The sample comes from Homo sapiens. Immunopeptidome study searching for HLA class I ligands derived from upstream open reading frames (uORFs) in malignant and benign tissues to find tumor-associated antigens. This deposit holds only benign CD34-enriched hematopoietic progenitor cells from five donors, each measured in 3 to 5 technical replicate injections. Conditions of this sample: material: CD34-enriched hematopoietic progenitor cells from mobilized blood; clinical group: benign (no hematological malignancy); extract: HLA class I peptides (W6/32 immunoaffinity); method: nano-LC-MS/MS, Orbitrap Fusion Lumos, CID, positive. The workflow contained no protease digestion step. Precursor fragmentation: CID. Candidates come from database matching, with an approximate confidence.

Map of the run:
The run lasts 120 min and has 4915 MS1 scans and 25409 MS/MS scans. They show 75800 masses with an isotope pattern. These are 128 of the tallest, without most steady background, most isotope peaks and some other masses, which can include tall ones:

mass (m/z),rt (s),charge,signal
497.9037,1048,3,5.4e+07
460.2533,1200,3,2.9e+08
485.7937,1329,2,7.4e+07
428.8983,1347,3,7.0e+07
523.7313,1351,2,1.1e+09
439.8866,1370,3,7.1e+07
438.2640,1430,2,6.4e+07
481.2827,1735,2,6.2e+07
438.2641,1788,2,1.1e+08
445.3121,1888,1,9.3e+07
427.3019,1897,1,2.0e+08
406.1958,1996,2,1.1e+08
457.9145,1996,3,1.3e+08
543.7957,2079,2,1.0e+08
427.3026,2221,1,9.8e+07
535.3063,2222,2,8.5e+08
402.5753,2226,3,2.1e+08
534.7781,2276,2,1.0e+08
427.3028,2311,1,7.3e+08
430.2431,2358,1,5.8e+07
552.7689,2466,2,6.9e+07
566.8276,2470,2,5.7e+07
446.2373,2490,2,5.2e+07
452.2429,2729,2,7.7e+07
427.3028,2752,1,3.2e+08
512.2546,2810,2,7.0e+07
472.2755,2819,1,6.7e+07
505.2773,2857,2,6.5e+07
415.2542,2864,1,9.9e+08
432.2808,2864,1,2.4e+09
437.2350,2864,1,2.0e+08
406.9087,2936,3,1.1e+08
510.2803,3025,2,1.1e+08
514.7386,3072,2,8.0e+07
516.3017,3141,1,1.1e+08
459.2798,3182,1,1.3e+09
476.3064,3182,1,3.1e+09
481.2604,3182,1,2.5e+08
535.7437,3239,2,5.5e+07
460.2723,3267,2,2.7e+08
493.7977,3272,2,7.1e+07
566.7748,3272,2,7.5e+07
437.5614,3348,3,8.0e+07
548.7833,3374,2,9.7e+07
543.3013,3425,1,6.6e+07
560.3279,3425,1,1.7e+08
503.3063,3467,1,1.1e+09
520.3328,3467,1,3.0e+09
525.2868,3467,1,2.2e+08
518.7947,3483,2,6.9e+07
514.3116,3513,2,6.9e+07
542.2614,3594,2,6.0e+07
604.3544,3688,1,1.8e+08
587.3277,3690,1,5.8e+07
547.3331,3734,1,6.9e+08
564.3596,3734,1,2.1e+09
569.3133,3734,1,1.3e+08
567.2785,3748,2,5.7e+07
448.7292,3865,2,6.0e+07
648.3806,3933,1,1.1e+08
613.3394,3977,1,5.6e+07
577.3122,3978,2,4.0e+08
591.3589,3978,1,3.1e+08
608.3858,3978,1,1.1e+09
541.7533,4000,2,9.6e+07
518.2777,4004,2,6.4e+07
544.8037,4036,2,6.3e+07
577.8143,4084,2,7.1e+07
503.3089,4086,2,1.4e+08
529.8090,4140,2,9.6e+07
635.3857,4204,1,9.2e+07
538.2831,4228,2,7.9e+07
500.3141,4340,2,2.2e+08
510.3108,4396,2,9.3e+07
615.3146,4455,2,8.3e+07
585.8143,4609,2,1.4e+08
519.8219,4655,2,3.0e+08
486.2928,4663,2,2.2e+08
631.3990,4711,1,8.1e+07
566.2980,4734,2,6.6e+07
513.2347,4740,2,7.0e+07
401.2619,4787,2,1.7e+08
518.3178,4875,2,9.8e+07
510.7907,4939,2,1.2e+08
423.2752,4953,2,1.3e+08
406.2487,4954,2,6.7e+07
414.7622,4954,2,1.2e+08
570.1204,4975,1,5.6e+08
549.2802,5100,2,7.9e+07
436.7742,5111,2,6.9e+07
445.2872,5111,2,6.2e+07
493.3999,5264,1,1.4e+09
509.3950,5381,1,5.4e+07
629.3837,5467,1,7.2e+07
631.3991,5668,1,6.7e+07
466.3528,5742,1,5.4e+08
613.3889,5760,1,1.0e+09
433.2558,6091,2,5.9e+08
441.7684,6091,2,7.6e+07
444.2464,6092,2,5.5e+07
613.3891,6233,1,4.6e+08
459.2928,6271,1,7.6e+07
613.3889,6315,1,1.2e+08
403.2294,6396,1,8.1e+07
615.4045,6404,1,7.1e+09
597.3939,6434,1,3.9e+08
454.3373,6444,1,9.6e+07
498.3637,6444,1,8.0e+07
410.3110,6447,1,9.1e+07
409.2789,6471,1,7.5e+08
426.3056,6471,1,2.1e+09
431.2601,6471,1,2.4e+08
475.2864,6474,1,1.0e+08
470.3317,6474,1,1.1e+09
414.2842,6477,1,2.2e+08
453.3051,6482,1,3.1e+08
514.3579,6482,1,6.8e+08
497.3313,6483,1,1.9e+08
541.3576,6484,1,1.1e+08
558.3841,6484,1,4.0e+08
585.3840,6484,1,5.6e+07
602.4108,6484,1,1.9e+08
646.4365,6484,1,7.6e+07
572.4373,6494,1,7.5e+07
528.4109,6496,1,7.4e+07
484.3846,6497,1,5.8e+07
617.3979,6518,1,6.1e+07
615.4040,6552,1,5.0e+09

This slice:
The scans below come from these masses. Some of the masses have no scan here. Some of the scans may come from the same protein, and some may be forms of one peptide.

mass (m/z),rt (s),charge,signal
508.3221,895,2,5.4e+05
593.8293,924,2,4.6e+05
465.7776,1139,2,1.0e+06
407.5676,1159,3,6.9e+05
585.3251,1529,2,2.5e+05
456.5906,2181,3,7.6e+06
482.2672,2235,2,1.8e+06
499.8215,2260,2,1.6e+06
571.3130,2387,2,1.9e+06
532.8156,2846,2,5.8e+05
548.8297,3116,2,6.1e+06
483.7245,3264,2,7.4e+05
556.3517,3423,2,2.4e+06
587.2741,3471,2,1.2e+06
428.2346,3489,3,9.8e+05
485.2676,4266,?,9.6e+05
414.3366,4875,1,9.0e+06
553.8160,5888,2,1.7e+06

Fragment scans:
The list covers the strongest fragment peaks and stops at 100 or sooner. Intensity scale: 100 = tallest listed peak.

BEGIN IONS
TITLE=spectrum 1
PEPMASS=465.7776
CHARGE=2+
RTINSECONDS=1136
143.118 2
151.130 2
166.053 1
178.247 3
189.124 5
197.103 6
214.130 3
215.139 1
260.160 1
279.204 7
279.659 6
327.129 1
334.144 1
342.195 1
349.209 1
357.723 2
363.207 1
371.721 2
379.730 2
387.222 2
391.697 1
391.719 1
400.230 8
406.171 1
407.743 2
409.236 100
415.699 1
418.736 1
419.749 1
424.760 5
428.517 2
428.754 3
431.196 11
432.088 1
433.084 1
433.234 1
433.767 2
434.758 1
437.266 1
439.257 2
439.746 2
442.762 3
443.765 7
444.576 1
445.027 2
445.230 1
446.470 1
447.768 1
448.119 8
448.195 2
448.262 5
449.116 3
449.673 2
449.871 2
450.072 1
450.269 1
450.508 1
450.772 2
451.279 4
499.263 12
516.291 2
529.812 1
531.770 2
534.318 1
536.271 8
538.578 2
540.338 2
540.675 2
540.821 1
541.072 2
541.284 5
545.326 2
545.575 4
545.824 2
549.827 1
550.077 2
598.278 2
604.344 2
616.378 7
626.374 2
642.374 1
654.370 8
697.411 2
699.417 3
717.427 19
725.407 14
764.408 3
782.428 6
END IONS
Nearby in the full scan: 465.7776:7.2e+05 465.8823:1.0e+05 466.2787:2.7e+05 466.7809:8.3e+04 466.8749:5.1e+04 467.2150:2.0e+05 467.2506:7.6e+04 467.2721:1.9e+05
Best candidate: GRTSRIAGL, 99%
Protein: Nicastrin (NCSTN, Q92542)
Fragment assignments: y2 (189.124), y3 (260.160), y6 (616.378), y7 (717.427), y8^2 (437.266), b2 (214.130), b5^2 (279.659), b7^2 (371.721), b8^2 (400.230), y7-H2O (699.417), y8-NH3^2 (428.754), b2-NH3 (197.103), b5-NH3 (541.284), b6-NH3 (654.370), b7-NH3 (725.407), b7-NH3^2 (363.207), b8-NH3 (782.428), b8-NH3^2 (391.719)

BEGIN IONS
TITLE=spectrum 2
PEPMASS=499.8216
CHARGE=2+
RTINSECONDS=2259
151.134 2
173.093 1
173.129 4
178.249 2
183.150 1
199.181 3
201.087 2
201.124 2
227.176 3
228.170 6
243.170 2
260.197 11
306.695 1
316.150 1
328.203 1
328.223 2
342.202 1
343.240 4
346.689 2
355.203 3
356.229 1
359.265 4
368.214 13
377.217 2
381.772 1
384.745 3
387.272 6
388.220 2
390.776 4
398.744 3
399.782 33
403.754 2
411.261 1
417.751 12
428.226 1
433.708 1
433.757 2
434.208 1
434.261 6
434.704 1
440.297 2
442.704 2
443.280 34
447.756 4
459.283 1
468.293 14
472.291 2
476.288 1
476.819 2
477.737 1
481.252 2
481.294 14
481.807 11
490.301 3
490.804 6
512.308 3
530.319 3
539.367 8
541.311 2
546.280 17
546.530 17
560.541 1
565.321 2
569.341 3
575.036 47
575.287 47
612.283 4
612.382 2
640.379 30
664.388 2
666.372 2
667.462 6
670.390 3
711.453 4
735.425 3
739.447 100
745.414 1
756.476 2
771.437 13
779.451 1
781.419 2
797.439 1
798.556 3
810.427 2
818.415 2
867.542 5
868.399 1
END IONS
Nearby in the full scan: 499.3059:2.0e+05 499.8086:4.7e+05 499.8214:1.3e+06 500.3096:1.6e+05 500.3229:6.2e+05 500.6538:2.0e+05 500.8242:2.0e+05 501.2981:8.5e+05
Best candidate: AEARLVVKL, 98%
Protein: Chaperone Ric-8A (RIC8A, Q9NPQ8)
Fragment assignments: y2 (260.197), y3 (359.265), y7 (798.556), y7^2 (399.782), b2 (201.087), b4 (428.226), b5 (541.311), b6 (640.379), b7 (739.447), b8 (867.542), y2-NH3 (243.170), a2 (173.093), a6 (612.382), a7 (711.453), internal-ARLV (440.297)

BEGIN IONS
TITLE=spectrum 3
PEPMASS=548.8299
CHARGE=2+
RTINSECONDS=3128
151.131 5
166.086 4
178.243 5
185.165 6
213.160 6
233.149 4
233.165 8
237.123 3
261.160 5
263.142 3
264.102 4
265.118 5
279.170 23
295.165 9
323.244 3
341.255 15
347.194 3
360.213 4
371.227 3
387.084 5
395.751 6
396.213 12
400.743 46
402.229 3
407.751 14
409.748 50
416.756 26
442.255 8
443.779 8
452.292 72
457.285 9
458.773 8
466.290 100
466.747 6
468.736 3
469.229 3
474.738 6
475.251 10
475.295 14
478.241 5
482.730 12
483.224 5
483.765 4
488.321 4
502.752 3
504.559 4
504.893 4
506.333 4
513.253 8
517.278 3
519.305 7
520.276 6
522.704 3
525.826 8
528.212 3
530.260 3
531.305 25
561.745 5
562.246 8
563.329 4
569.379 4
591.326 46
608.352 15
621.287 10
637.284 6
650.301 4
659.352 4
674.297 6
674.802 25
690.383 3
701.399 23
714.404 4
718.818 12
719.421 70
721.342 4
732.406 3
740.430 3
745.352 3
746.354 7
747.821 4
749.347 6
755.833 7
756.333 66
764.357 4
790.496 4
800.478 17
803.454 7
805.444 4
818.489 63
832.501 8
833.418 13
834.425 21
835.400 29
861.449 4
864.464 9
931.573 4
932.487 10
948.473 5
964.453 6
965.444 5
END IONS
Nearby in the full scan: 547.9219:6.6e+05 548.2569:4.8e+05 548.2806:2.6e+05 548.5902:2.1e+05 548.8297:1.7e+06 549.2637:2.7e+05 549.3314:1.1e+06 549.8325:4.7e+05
Best candidate: GRYTIKVLF, 99%
Protein: Filamin-B (FLNB, O75369)
Fragment assignments: y1 (166.086), y2 (279.170), y4 (506.333), b4 (478.241), b5 (591.326), b6 (719.421), b6^2 (360.213), b7 (818.489), b7^2 (409.748), b8 (931.573), b8^2 (466.290), y2-H2O (261.160), y4-H2O (488.321), b7-H2O (800.478), b7-H2O^2 (400.743), b8-H2O^2 (457.285), a5 (563.329), a7 (790.496), internal-IKV (341.255)

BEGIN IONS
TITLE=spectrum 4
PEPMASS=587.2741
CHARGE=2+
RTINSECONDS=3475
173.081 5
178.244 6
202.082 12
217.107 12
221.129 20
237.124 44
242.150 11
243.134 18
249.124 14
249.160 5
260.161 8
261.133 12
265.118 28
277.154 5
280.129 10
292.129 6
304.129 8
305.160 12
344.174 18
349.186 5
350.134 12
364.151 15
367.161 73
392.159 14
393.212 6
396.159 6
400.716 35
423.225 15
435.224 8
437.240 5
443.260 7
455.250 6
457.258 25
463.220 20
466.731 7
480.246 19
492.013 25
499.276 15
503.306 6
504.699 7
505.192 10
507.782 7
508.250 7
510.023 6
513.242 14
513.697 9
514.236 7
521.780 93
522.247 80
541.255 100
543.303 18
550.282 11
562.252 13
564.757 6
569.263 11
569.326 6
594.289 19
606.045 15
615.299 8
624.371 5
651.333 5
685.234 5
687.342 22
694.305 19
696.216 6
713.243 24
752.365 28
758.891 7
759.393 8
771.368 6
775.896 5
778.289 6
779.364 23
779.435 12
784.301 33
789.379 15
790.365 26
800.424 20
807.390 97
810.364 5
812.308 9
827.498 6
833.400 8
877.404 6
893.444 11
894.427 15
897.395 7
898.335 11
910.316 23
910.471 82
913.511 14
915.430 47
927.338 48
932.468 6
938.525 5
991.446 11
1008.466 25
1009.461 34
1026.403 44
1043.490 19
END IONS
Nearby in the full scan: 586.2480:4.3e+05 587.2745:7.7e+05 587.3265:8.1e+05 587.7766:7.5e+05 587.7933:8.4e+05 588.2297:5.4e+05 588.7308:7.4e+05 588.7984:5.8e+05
Best candidate: LYSSENISNF, 99%
Protein: PDZ and LIM domain protein 1 (PDLIM1, O00151)
Fragment assignments: y2 (280.129), y3 (367.161), y4 (480.246), y5 (594.289), y7 (810.364), y8 (897.395), b2 (277.154), b6 (694.305), b7 (807.390), b8 (894.427), b9 (1008.466), y3-NH3 (350.134), y4-NH3 (463.220), b5-H2O (562.252), b7-H2O (789.379), b7-NH3 (790.365), b9-NH3 (991.446), a2 (249.160)
Further peaks fit a co-eluting peptide: TYMKDLYQL (2+), giving y2 (260.161), b2 (265.118), b3 (396.159), y3 (423.225), y5 (651.333), b6 (752.365), y6 (779.435), y7 (910.471), b7 (915.430), b8 (1043.490)

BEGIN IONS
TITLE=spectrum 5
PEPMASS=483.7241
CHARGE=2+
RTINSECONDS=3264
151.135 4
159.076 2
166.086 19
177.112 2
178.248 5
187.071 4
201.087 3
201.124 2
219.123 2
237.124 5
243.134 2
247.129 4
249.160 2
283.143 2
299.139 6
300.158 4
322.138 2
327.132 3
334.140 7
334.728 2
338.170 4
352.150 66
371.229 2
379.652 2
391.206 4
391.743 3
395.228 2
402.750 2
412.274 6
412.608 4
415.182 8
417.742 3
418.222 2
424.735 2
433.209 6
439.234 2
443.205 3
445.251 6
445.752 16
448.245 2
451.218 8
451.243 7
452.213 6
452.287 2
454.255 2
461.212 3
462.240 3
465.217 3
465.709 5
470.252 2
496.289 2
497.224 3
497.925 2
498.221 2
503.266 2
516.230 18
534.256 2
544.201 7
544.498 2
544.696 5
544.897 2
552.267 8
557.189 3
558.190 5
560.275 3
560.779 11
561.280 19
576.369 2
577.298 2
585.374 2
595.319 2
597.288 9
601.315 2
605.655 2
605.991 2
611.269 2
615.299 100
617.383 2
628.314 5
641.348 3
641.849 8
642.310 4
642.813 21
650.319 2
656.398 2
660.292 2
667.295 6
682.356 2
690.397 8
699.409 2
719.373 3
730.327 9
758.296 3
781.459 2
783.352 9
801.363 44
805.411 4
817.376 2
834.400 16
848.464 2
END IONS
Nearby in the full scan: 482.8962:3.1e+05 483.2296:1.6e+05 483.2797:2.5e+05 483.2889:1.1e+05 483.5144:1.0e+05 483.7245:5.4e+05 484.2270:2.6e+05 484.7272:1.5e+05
Best candidate: AEVDTVDAF, 99%
Protein: Probable helicase senataxin (SETX, Q7Z333)
Fragment assignments: y1 (166.086), y2 (237.124), y3 (352.150), y4 (451.218), y5 (552.267), y6 (667.295), b2 (201.087), b3 (300.158), b4 (415.182), b5 (516.230), b6 (615.299), b7 (730.327), b8 (801.363), y3-H2O (334.140), y4-H2O (433.209), y5-H2O (534.256), b5-H2O (498.221), b6-H2O (597.288), b8-H2O (783.352), internal-DA-CO (159.076), internal-DA (187.071), internal-TV (201.124)

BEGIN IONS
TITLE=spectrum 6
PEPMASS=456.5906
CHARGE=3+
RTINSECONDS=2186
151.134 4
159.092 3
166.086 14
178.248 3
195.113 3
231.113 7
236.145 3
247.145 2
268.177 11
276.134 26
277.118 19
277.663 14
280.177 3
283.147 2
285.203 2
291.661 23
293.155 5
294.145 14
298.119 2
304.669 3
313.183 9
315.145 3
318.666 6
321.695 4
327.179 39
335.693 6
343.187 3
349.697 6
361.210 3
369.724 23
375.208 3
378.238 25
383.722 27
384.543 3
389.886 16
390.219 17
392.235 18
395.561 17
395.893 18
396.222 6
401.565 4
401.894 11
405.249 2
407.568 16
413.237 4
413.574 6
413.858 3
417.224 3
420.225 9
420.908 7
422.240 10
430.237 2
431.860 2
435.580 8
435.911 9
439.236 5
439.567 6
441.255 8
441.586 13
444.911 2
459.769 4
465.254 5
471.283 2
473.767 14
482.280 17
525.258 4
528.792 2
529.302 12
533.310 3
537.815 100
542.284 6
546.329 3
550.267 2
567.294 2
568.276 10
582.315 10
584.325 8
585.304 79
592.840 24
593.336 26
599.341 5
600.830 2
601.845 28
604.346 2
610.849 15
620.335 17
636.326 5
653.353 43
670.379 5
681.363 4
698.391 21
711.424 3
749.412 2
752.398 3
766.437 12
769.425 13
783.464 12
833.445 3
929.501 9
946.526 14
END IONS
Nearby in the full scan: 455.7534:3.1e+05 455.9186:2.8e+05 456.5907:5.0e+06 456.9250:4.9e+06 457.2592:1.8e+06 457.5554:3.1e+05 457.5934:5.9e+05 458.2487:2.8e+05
Best candidate: KRWQAIYKQF, 99%
Protein: Calpain small subunit 1 (CAPNS1, P04632)
Fragment assignments: y1 (166.086), y2 (294.145), y3 (422.240), y4 (585.304), y4^2 (293.155), y5 (698.391), y5^2 (349.697), y6 (769.425), y8^2 (542.284), y9^2 (620.335), b2 (285.203), b3 (471.283), b3^2 (236.145), b4 (599.341), b5 (670.379), b5^2 (335.693), b6 (783.464), b6^2 (392.235), b7 (946.526), b7^2 (473.767), b8^2 (537.815), b9^2 (601.845), y2-H2O (276.134), y2-NH3 (277.118), y4-H2O (567.294), y4-NH3 (568.276), y5-NH3 (681.363), y6-NH3 (752.398), b2-NH3 (268.177), b4-NH3 (582.315), b4-NH3^2 (291.661), b5-NH3 (653.353), b5-NH3^2 (327.179), b6-NH3 (766.437), b6-NH3^2 (383.722), b7-NH3 (929.501), b7-NH3^2 (465.254), b8-NH3^2 (529.302), b9-H2O^2 (592.840), b9-NH3^2 (593.336), internal-WQ (315.145), internal-RW (343.187), internal-IYK (405.249), internal-YKQ (420.225), internal-IYKQ (533.310), Imm-W (159.092)

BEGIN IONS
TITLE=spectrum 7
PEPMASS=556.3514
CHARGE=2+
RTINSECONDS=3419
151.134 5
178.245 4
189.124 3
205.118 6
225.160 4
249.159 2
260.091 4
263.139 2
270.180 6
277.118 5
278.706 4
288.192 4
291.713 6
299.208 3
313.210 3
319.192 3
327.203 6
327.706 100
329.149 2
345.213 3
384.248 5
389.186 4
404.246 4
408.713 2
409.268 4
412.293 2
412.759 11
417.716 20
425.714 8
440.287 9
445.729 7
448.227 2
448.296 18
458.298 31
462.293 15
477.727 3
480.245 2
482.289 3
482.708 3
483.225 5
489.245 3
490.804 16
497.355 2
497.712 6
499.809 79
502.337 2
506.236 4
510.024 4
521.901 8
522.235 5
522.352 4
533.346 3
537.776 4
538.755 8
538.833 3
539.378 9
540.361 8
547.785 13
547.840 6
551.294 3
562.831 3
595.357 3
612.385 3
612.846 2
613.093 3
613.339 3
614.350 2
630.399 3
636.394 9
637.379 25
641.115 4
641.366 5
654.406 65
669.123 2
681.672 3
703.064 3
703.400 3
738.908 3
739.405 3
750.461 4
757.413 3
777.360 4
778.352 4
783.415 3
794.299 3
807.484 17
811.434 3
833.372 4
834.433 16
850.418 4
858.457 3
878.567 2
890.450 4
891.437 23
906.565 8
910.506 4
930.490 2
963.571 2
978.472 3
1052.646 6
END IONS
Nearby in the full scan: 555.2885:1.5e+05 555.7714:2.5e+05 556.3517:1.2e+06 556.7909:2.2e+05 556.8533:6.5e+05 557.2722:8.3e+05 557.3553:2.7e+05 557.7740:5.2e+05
Best candidate: RRLIDLGVGL, 99%
Protein: Lysine-specific demethylase 5B (KDM5B, Q9UGL1)
Fragment assignments: y2 (189.124), y3 (288.192), y4 (345.213), y5 (458.298), b2 (313.210), b4 (539.378), b5 (654.406), b5^2 (327.706), b6^2 (384.248), b7^2 (412.759), b8^2 (462.293), b9^2 (490.804), y3-H2O (270.180), y4-H2O (327.203), b3-NH3 (409.268), b4-NH3 (522.352), b5-H2O (636.394), b5-NH3 (637.379), b5-NH3^2 (319.192), b6-NH3 (750.461), b7-NH3 (807.484), b7-NH3^2 (404.246), b9-NH3 (963.571), b9-NH3^2 (482.289), precursor-NH3^2 (547.840)

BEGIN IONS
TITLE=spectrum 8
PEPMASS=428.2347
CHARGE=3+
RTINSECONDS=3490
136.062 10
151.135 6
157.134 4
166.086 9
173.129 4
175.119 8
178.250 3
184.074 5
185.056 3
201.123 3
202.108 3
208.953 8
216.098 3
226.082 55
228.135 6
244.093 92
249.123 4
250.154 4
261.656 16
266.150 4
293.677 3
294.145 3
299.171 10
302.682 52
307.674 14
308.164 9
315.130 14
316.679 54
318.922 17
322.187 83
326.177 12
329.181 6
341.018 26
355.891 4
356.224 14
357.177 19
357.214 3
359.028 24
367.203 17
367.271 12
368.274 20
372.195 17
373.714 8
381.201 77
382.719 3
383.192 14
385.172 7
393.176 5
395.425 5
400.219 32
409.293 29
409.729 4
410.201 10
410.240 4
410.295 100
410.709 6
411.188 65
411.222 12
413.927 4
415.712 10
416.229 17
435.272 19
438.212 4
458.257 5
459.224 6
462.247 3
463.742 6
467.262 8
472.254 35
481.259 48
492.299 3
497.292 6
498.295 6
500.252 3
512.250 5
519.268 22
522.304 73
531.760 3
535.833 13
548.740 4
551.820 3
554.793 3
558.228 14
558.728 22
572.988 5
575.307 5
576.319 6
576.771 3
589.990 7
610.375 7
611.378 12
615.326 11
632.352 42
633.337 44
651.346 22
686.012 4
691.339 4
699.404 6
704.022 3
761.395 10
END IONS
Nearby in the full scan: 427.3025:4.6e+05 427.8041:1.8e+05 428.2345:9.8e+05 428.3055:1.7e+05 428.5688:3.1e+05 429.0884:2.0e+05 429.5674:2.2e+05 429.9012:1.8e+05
Best candidate: GRFTGLESIFR, 99%
Protein: Prostaglandin reductase 3 (PTGR3, Q8N4Q0)
Fragment assignments: y1 (175.119), y2 (322.187), y3 (435.272), y4 (522.304), y4^2 (261.656), y5 (651.346), y5^2 (326.177), y6^2 (382.719), b4 (462.247), b5 (519.268), b6 (632.352), b6^2 (316.679), b7 (761.395), b7^2 (381.201), b9^2 (481.259), b10^2 (554.793), y5-H2O (633.337), y6-H2O^2 (373.714), b6-NH3 (615.326), b6-H2O^2 (307.674), b6-NH3^2 (308.164), b7-H2O^2 (372.195), b8-H2O^2 (415.712), b9-H2O^2 (472.254), internal-SI-CO (173.129), internal-SI (201.123), internal-FT (249.123)

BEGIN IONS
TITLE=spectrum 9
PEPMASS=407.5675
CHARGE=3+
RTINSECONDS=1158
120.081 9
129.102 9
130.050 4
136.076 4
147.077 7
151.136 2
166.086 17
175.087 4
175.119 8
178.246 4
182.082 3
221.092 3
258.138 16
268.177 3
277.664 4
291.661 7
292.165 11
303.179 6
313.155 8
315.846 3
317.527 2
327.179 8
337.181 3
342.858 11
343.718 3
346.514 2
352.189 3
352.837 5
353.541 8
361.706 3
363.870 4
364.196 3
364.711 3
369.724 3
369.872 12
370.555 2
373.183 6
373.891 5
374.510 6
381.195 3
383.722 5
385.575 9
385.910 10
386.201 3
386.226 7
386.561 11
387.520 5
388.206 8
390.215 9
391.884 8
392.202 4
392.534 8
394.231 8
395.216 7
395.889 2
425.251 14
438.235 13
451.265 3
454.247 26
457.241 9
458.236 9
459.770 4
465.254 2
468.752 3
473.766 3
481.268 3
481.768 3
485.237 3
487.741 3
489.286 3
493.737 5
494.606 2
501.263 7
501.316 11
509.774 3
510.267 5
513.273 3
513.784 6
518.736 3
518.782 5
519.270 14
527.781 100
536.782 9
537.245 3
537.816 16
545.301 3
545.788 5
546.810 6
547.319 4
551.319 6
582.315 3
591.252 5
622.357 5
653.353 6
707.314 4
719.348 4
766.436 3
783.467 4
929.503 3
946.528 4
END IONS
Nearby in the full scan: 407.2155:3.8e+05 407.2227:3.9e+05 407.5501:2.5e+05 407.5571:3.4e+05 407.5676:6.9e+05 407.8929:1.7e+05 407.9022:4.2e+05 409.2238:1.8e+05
Compared with scan 6, the neutral mass is about 147.07 Da lighter. Shared peaks include that scan's b6, b7, b7^2 and b8^2. Shifted by that mass, divided by the ion's charge: that scan's y2 to 147.077 (y1 here), y4 to 438.235 (y3 here), y5 to 551.319 (y4 here), y6 to 622.357 (y5 here), y8^2 to 468.752 (y7^2 here).
Best candidate: KRWQAIYKQ, 99%
Protein: Calpain small subunit 1 (CAPNS1, P04632)
Fragment assignments: y1 (147.077), y3 (438.235), y4 (551.319), y5 (622.357), y7^2 (468.752), y8^2 (546.810), b6 (783.467), b7 (946.528), b7^2 (473.766), b8^2 (537.816), y1-NH3 (130.050), b2-NH3 (268.177), b4-NH3 (582.315), b4-NH3^2 (291.661), b5-NH3 (653.353), b5-NH3^2 (327.179), b6-NH3 (766.436), b6-NH3^2 (383.722), b7-NH3 (929.503), b7-NH3^2 (465.254), Imm-Y (136.076)

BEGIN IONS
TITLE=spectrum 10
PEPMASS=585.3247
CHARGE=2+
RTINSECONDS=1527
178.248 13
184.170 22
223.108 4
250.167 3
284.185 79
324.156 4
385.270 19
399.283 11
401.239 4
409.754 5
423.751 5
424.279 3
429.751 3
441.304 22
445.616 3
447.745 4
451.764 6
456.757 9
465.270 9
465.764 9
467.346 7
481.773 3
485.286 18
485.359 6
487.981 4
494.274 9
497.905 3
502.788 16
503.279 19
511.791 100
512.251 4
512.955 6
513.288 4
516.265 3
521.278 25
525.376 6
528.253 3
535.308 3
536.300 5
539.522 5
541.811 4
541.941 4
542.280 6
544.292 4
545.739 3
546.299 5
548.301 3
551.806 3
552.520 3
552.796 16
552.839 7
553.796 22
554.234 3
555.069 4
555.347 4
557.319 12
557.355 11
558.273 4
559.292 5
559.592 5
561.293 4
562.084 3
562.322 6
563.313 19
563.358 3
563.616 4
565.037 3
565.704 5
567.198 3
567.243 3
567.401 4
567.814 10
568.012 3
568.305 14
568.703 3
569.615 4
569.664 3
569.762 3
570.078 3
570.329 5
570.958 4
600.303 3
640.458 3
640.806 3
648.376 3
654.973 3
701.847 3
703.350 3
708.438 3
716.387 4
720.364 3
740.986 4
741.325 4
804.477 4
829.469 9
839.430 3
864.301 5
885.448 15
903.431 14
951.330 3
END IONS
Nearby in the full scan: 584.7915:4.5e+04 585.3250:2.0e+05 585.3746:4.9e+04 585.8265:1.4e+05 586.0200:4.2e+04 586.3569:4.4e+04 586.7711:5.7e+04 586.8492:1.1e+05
Best candidate: KRREYLTGF, 99%
Protein: Nucleolar protein 12 (NOL12, Q9UGY1)
Fragment assignments: y2 (223.108), y3 (324.156), y5 (600.303), y7 (885.448), y8^2 (521.278), b3 (441.304), b6^2 (423.751), b8^2 (502.788), b3-NH3 (424.279), b5-NH3 (716.387), b6-NH3 (829.469), b7-H2O^2 (465.270), b7-NH3^2 (465.764), b8-NH3^2 (494.274)

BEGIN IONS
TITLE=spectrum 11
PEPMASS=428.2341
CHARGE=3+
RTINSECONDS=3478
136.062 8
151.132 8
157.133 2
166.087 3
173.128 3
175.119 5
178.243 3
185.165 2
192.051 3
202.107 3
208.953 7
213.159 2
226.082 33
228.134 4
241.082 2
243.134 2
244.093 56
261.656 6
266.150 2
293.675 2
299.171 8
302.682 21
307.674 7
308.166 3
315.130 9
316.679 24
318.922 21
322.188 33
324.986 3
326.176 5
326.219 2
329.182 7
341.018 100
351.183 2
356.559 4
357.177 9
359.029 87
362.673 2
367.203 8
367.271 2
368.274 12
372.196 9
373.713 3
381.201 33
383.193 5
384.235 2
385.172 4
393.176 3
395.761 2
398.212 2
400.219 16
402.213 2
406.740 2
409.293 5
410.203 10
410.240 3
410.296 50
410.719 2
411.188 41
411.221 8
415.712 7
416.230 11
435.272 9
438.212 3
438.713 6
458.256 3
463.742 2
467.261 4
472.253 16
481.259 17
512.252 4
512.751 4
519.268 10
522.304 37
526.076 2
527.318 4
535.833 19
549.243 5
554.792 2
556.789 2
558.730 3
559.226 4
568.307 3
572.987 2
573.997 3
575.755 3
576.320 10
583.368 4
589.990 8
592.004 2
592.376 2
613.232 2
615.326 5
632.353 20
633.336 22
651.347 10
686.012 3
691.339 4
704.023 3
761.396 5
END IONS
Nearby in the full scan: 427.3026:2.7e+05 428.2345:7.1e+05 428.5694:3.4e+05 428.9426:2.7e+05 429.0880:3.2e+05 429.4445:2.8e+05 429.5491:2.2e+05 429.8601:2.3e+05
Same precursor as scan 8 and at about the same time. Shared peaks include scan 8's b10^2, y1, y2, y3, y4, y4^2, y5 and y5^2.
Best candidate: GRFTGLESIFR, 99%
Protein: Prostaglandin reductase 3 (PTGR3, Q8N4Q0)
Fragment assignments: y1 (175.119), y2 (322.188), y3 (435.272), y4 (522.304), y4^2 (261.656), y5 (651.347), y5^2 (326.176), b5 (519.268), b6 (632.353), b6^2 (316.679), b7 (761.396), b7^2 (381.201), b9^2 (481.259), b10^2 (554.792), y5-H2O (633.336), y6-H2O^2 (373.713), b6-NH3 (615.326), b6-H2O^2 (307.674), b6-NH3^2 (308.166), b7-H2O^2 (372.196), b8-H2O^2 (415.712), b9-H2O^2 (472.253)

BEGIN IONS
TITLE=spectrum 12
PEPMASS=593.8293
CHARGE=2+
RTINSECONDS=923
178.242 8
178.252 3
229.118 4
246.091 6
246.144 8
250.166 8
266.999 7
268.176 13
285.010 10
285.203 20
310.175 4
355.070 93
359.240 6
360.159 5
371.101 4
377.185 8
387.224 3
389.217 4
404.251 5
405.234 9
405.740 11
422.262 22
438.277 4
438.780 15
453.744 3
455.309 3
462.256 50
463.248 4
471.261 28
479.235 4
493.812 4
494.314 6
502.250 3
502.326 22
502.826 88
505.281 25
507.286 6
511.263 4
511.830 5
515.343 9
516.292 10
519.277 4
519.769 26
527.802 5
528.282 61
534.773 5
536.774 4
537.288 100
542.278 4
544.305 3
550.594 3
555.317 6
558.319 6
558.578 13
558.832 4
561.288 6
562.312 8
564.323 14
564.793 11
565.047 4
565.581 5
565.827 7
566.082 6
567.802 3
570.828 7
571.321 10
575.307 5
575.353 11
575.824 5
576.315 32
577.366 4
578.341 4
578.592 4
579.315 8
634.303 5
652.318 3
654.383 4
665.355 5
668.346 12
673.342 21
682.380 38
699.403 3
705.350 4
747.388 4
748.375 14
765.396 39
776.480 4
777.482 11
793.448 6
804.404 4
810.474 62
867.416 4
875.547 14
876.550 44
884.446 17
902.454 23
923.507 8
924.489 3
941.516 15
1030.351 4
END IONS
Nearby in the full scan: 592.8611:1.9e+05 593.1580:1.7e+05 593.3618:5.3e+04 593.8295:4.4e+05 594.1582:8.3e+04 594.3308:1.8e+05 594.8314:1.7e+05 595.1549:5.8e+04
Best candidate: KRHPYKMNL, 99%
Protein: PDZ and LIM domain protein 1 (PDLIM1, O00151)
Fragment assignments: y2 (246.144), y3 (377.185), y4 (505.281), y5 (668.346), y6 (765.396), y7 (902.454), b2 (285.203), b3 (422.262), b5 (682.380), b6 (810.474), b6^2 (405.740), b7 (941.516), b7^2 (471.261), b8^2 (528.282), y2-NH3 (229.118), y3-NH3 (360.159), y6-NH3 (748.375), b2-NH3 (268.176), b3-H2O (404.251), b3-NH3 (405.234), b5-NH3 (665.355), b6-NH3 (793.448), b7-H2O (923.507), b7-NH3 (924.489), b7-H2O^2 (462.256), b8-H2O^2 (519.277), b8-NH3^2 (519.769), a5 (654.383), internal-PYK (389.217), internal-PYKMN (634.303)

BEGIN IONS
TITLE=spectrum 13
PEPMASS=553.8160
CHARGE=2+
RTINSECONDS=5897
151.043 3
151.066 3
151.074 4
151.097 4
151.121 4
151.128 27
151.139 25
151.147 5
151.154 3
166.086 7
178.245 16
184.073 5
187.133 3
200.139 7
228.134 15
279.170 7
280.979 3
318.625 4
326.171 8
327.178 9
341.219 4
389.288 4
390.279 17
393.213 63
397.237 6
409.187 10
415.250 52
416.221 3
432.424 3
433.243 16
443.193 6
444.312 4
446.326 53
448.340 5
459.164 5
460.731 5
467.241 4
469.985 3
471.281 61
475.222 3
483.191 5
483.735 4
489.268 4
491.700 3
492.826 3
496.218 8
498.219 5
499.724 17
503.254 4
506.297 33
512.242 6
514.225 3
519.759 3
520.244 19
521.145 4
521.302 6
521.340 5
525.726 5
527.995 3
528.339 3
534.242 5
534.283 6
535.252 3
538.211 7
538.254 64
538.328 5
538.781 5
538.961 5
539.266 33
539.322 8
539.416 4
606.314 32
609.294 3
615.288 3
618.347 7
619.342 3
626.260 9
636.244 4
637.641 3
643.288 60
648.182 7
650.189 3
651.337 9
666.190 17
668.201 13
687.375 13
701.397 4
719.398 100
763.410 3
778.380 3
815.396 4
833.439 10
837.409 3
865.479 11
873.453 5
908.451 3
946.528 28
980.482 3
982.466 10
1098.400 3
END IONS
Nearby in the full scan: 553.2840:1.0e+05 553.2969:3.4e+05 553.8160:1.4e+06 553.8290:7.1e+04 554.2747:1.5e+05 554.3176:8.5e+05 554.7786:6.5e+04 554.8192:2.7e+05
Best candidate: TIISWLNLF, 90%
Protein: G1/S-specific cyclin-E2 (CCNE2, O96020)
Fragment assignments: y1 (166.086), y2 (279.170), y3 (393.213), y4 (506.297), y4-NH3 (489.268)

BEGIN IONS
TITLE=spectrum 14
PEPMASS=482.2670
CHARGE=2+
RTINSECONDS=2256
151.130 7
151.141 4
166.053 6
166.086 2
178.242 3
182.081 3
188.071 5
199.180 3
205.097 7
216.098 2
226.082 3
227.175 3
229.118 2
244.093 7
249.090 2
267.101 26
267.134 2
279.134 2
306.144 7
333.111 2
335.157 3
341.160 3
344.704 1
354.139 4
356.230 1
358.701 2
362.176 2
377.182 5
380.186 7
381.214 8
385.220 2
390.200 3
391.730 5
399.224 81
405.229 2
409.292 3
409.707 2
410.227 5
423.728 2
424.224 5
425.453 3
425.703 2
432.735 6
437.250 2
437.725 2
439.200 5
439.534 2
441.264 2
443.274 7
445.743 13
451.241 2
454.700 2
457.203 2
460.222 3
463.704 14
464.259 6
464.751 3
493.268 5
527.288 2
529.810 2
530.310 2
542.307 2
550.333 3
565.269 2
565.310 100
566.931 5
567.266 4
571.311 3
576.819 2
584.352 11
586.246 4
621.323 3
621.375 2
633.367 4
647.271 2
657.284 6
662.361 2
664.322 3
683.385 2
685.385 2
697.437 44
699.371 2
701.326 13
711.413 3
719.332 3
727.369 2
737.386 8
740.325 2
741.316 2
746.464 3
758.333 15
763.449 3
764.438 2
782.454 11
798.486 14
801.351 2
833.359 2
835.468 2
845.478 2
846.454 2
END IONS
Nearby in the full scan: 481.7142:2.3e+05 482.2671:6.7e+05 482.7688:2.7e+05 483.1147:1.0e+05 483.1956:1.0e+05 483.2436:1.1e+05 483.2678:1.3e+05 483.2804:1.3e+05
Best candidate: AEAAALRVY, 75% or GRTGVLITM(ox), 10%
Different peptides fit this precursor.
Protein: Bis(5'-adenosyl)-triphosphatase (FHIT, P49789), if the peptide is right
Fragment assignments, assuming the first: y1 (182.081), y3 (437.250), y4 (550.333), y5 (621.375), y7 (763.449), b6 (527.288), b7 (683.385), b8 (782.454), b8^2 (391.730), b8-H2O (764.438)

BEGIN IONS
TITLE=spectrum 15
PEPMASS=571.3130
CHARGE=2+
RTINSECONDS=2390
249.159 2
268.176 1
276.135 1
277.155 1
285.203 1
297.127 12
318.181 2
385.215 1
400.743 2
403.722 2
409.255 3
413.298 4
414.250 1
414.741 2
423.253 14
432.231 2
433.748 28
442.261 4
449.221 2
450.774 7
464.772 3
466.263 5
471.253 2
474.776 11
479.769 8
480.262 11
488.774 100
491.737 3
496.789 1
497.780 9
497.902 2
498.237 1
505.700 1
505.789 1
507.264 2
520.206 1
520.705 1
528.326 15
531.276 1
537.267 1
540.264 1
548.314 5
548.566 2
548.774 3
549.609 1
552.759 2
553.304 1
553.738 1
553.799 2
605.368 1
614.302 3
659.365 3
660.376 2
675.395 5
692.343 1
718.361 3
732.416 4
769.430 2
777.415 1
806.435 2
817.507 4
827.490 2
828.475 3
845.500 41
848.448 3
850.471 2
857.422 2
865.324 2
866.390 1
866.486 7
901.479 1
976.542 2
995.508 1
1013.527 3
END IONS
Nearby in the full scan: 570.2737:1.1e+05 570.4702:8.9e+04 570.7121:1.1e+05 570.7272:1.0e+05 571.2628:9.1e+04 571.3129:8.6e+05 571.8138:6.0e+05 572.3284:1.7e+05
Best candidate: KRKDFGIMF, 99%
Protein: Ceramide synthase 6 (CERS6, Q6ZMG9)
Fragment assignments: y2 (297.127), y5 (614.302), y7 (857.422), y8 (1013.527), y8^2 (507.264), b2 (285.203), b3 (413.298), b4 (528.326), b5 (675.395), b6 (732.416), b7 (845.500), b7^2 (423.253), b8 (976.542), b8^2 (488.774), y4-H2O (449.221), y8-H2O (995.508), b2-NH3 (268.176), b7-H2O (827.490), b7-NH3 (828.475), b7-H2O^2 (414.250), b7-NH3^2 (414.741), b8-H2O^2 (479.769), b8-NH3^2 (480.262), a7 (817.507), internal-FGI (318.181)

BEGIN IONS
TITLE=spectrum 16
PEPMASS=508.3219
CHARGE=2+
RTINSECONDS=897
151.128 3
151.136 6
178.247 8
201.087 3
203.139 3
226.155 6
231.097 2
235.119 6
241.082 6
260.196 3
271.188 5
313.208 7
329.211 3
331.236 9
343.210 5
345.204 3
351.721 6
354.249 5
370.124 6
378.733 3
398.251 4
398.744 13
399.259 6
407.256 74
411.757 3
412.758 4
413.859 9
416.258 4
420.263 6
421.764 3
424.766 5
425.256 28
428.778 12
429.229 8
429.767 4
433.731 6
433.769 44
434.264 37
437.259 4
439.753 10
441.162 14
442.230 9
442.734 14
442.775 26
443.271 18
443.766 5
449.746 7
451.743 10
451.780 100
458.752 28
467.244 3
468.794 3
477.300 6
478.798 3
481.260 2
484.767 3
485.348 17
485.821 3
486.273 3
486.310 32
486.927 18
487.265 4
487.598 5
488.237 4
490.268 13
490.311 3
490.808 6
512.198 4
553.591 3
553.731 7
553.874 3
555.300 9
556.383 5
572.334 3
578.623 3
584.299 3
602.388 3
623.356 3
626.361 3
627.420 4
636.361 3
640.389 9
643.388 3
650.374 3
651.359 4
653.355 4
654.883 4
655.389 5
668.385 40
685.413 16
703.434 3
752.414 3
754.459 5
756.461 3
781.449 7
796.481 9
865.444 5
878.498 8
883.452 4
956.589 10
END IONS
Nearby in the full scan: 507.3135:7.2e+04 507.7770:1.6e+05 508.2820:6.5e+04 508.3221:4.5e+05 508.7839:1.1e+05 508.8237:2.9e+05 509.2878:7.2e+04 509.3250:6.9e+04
Best candidate: RRTSAIKAL, 99%
Protein: N-acylethanolamine-hydrolyzing acid amidase (NAAA, Q02083)
Fragment assignments: y2 (203.139), y3 (331.236), y6 (602.388), y7 (703.434), b2 (313.208), b5 (572.334), b6 (685.413), b6^2 (343.210), b7^2 (407.256), b8^2 (442.775), y8-NH3^2 (421.764), b5-NH3 (555.300), b6-NH3 (668.385), b7-NH3 (796.481), b7-H2O^2 (398.251), b7-NH3^2 (398.744), b8-H2O^2 (433.769), b8-NH3^2 (434.264)

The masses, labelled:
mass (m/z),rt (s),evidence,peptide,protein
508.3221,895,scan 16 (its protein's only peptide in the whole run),RRTSAIKAL,NAAA (rests on one peptide)
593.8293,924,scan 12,KRHPYKMNL,PDLIM1
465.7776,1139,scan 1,GRTSRIAGL,NCSTN
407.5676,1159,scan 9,KRWQAIYKQ,CAPNS1
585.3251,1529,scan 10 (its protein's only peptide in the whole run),KRREYLTGF,NOL12 (rests on one peptide)
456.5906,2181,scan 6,KRWQAIYKQF,CAPNS1
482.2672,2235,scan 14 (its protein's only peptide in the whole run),AEAAALRVY (uncertain),"FHIT, if the peptide is right (rests on one peptide)"
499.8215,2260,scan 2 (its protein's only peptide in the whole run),AEARLVVKL,RIC8A (rests on one peptide)
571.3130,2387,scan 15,KRKDFGIMF,CERS6
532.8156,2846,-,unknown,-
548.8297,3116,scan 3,GRYTIKVLF,FLNB
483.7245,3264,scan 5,AEVDTVDAF,SETX
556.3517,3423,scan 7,RRLIDLGVGL,KDM5B
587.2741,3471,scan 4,LYSSENISNF,PDLIM1
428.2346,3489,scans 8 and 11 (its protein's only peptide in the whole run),GRFTGLESIFR,PTGR3 (rests on one peptide)
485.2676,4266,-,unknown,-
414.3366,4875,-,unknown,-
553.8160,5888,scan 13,TIISWLNLF,CCNE2

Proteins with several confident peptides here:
- Scans 4 and 12: 2 peptides of PDZ and LIM domain protein 1 (PDLIM1, O00151). These scans cover residues 98-106 and 150-159 of its 329 residues.
- Scans 6 and 9: 2 peptides of Calpain small subunit 1 (CAPNS1, P04632). These scans cover residues 172-181 of its 268 residues.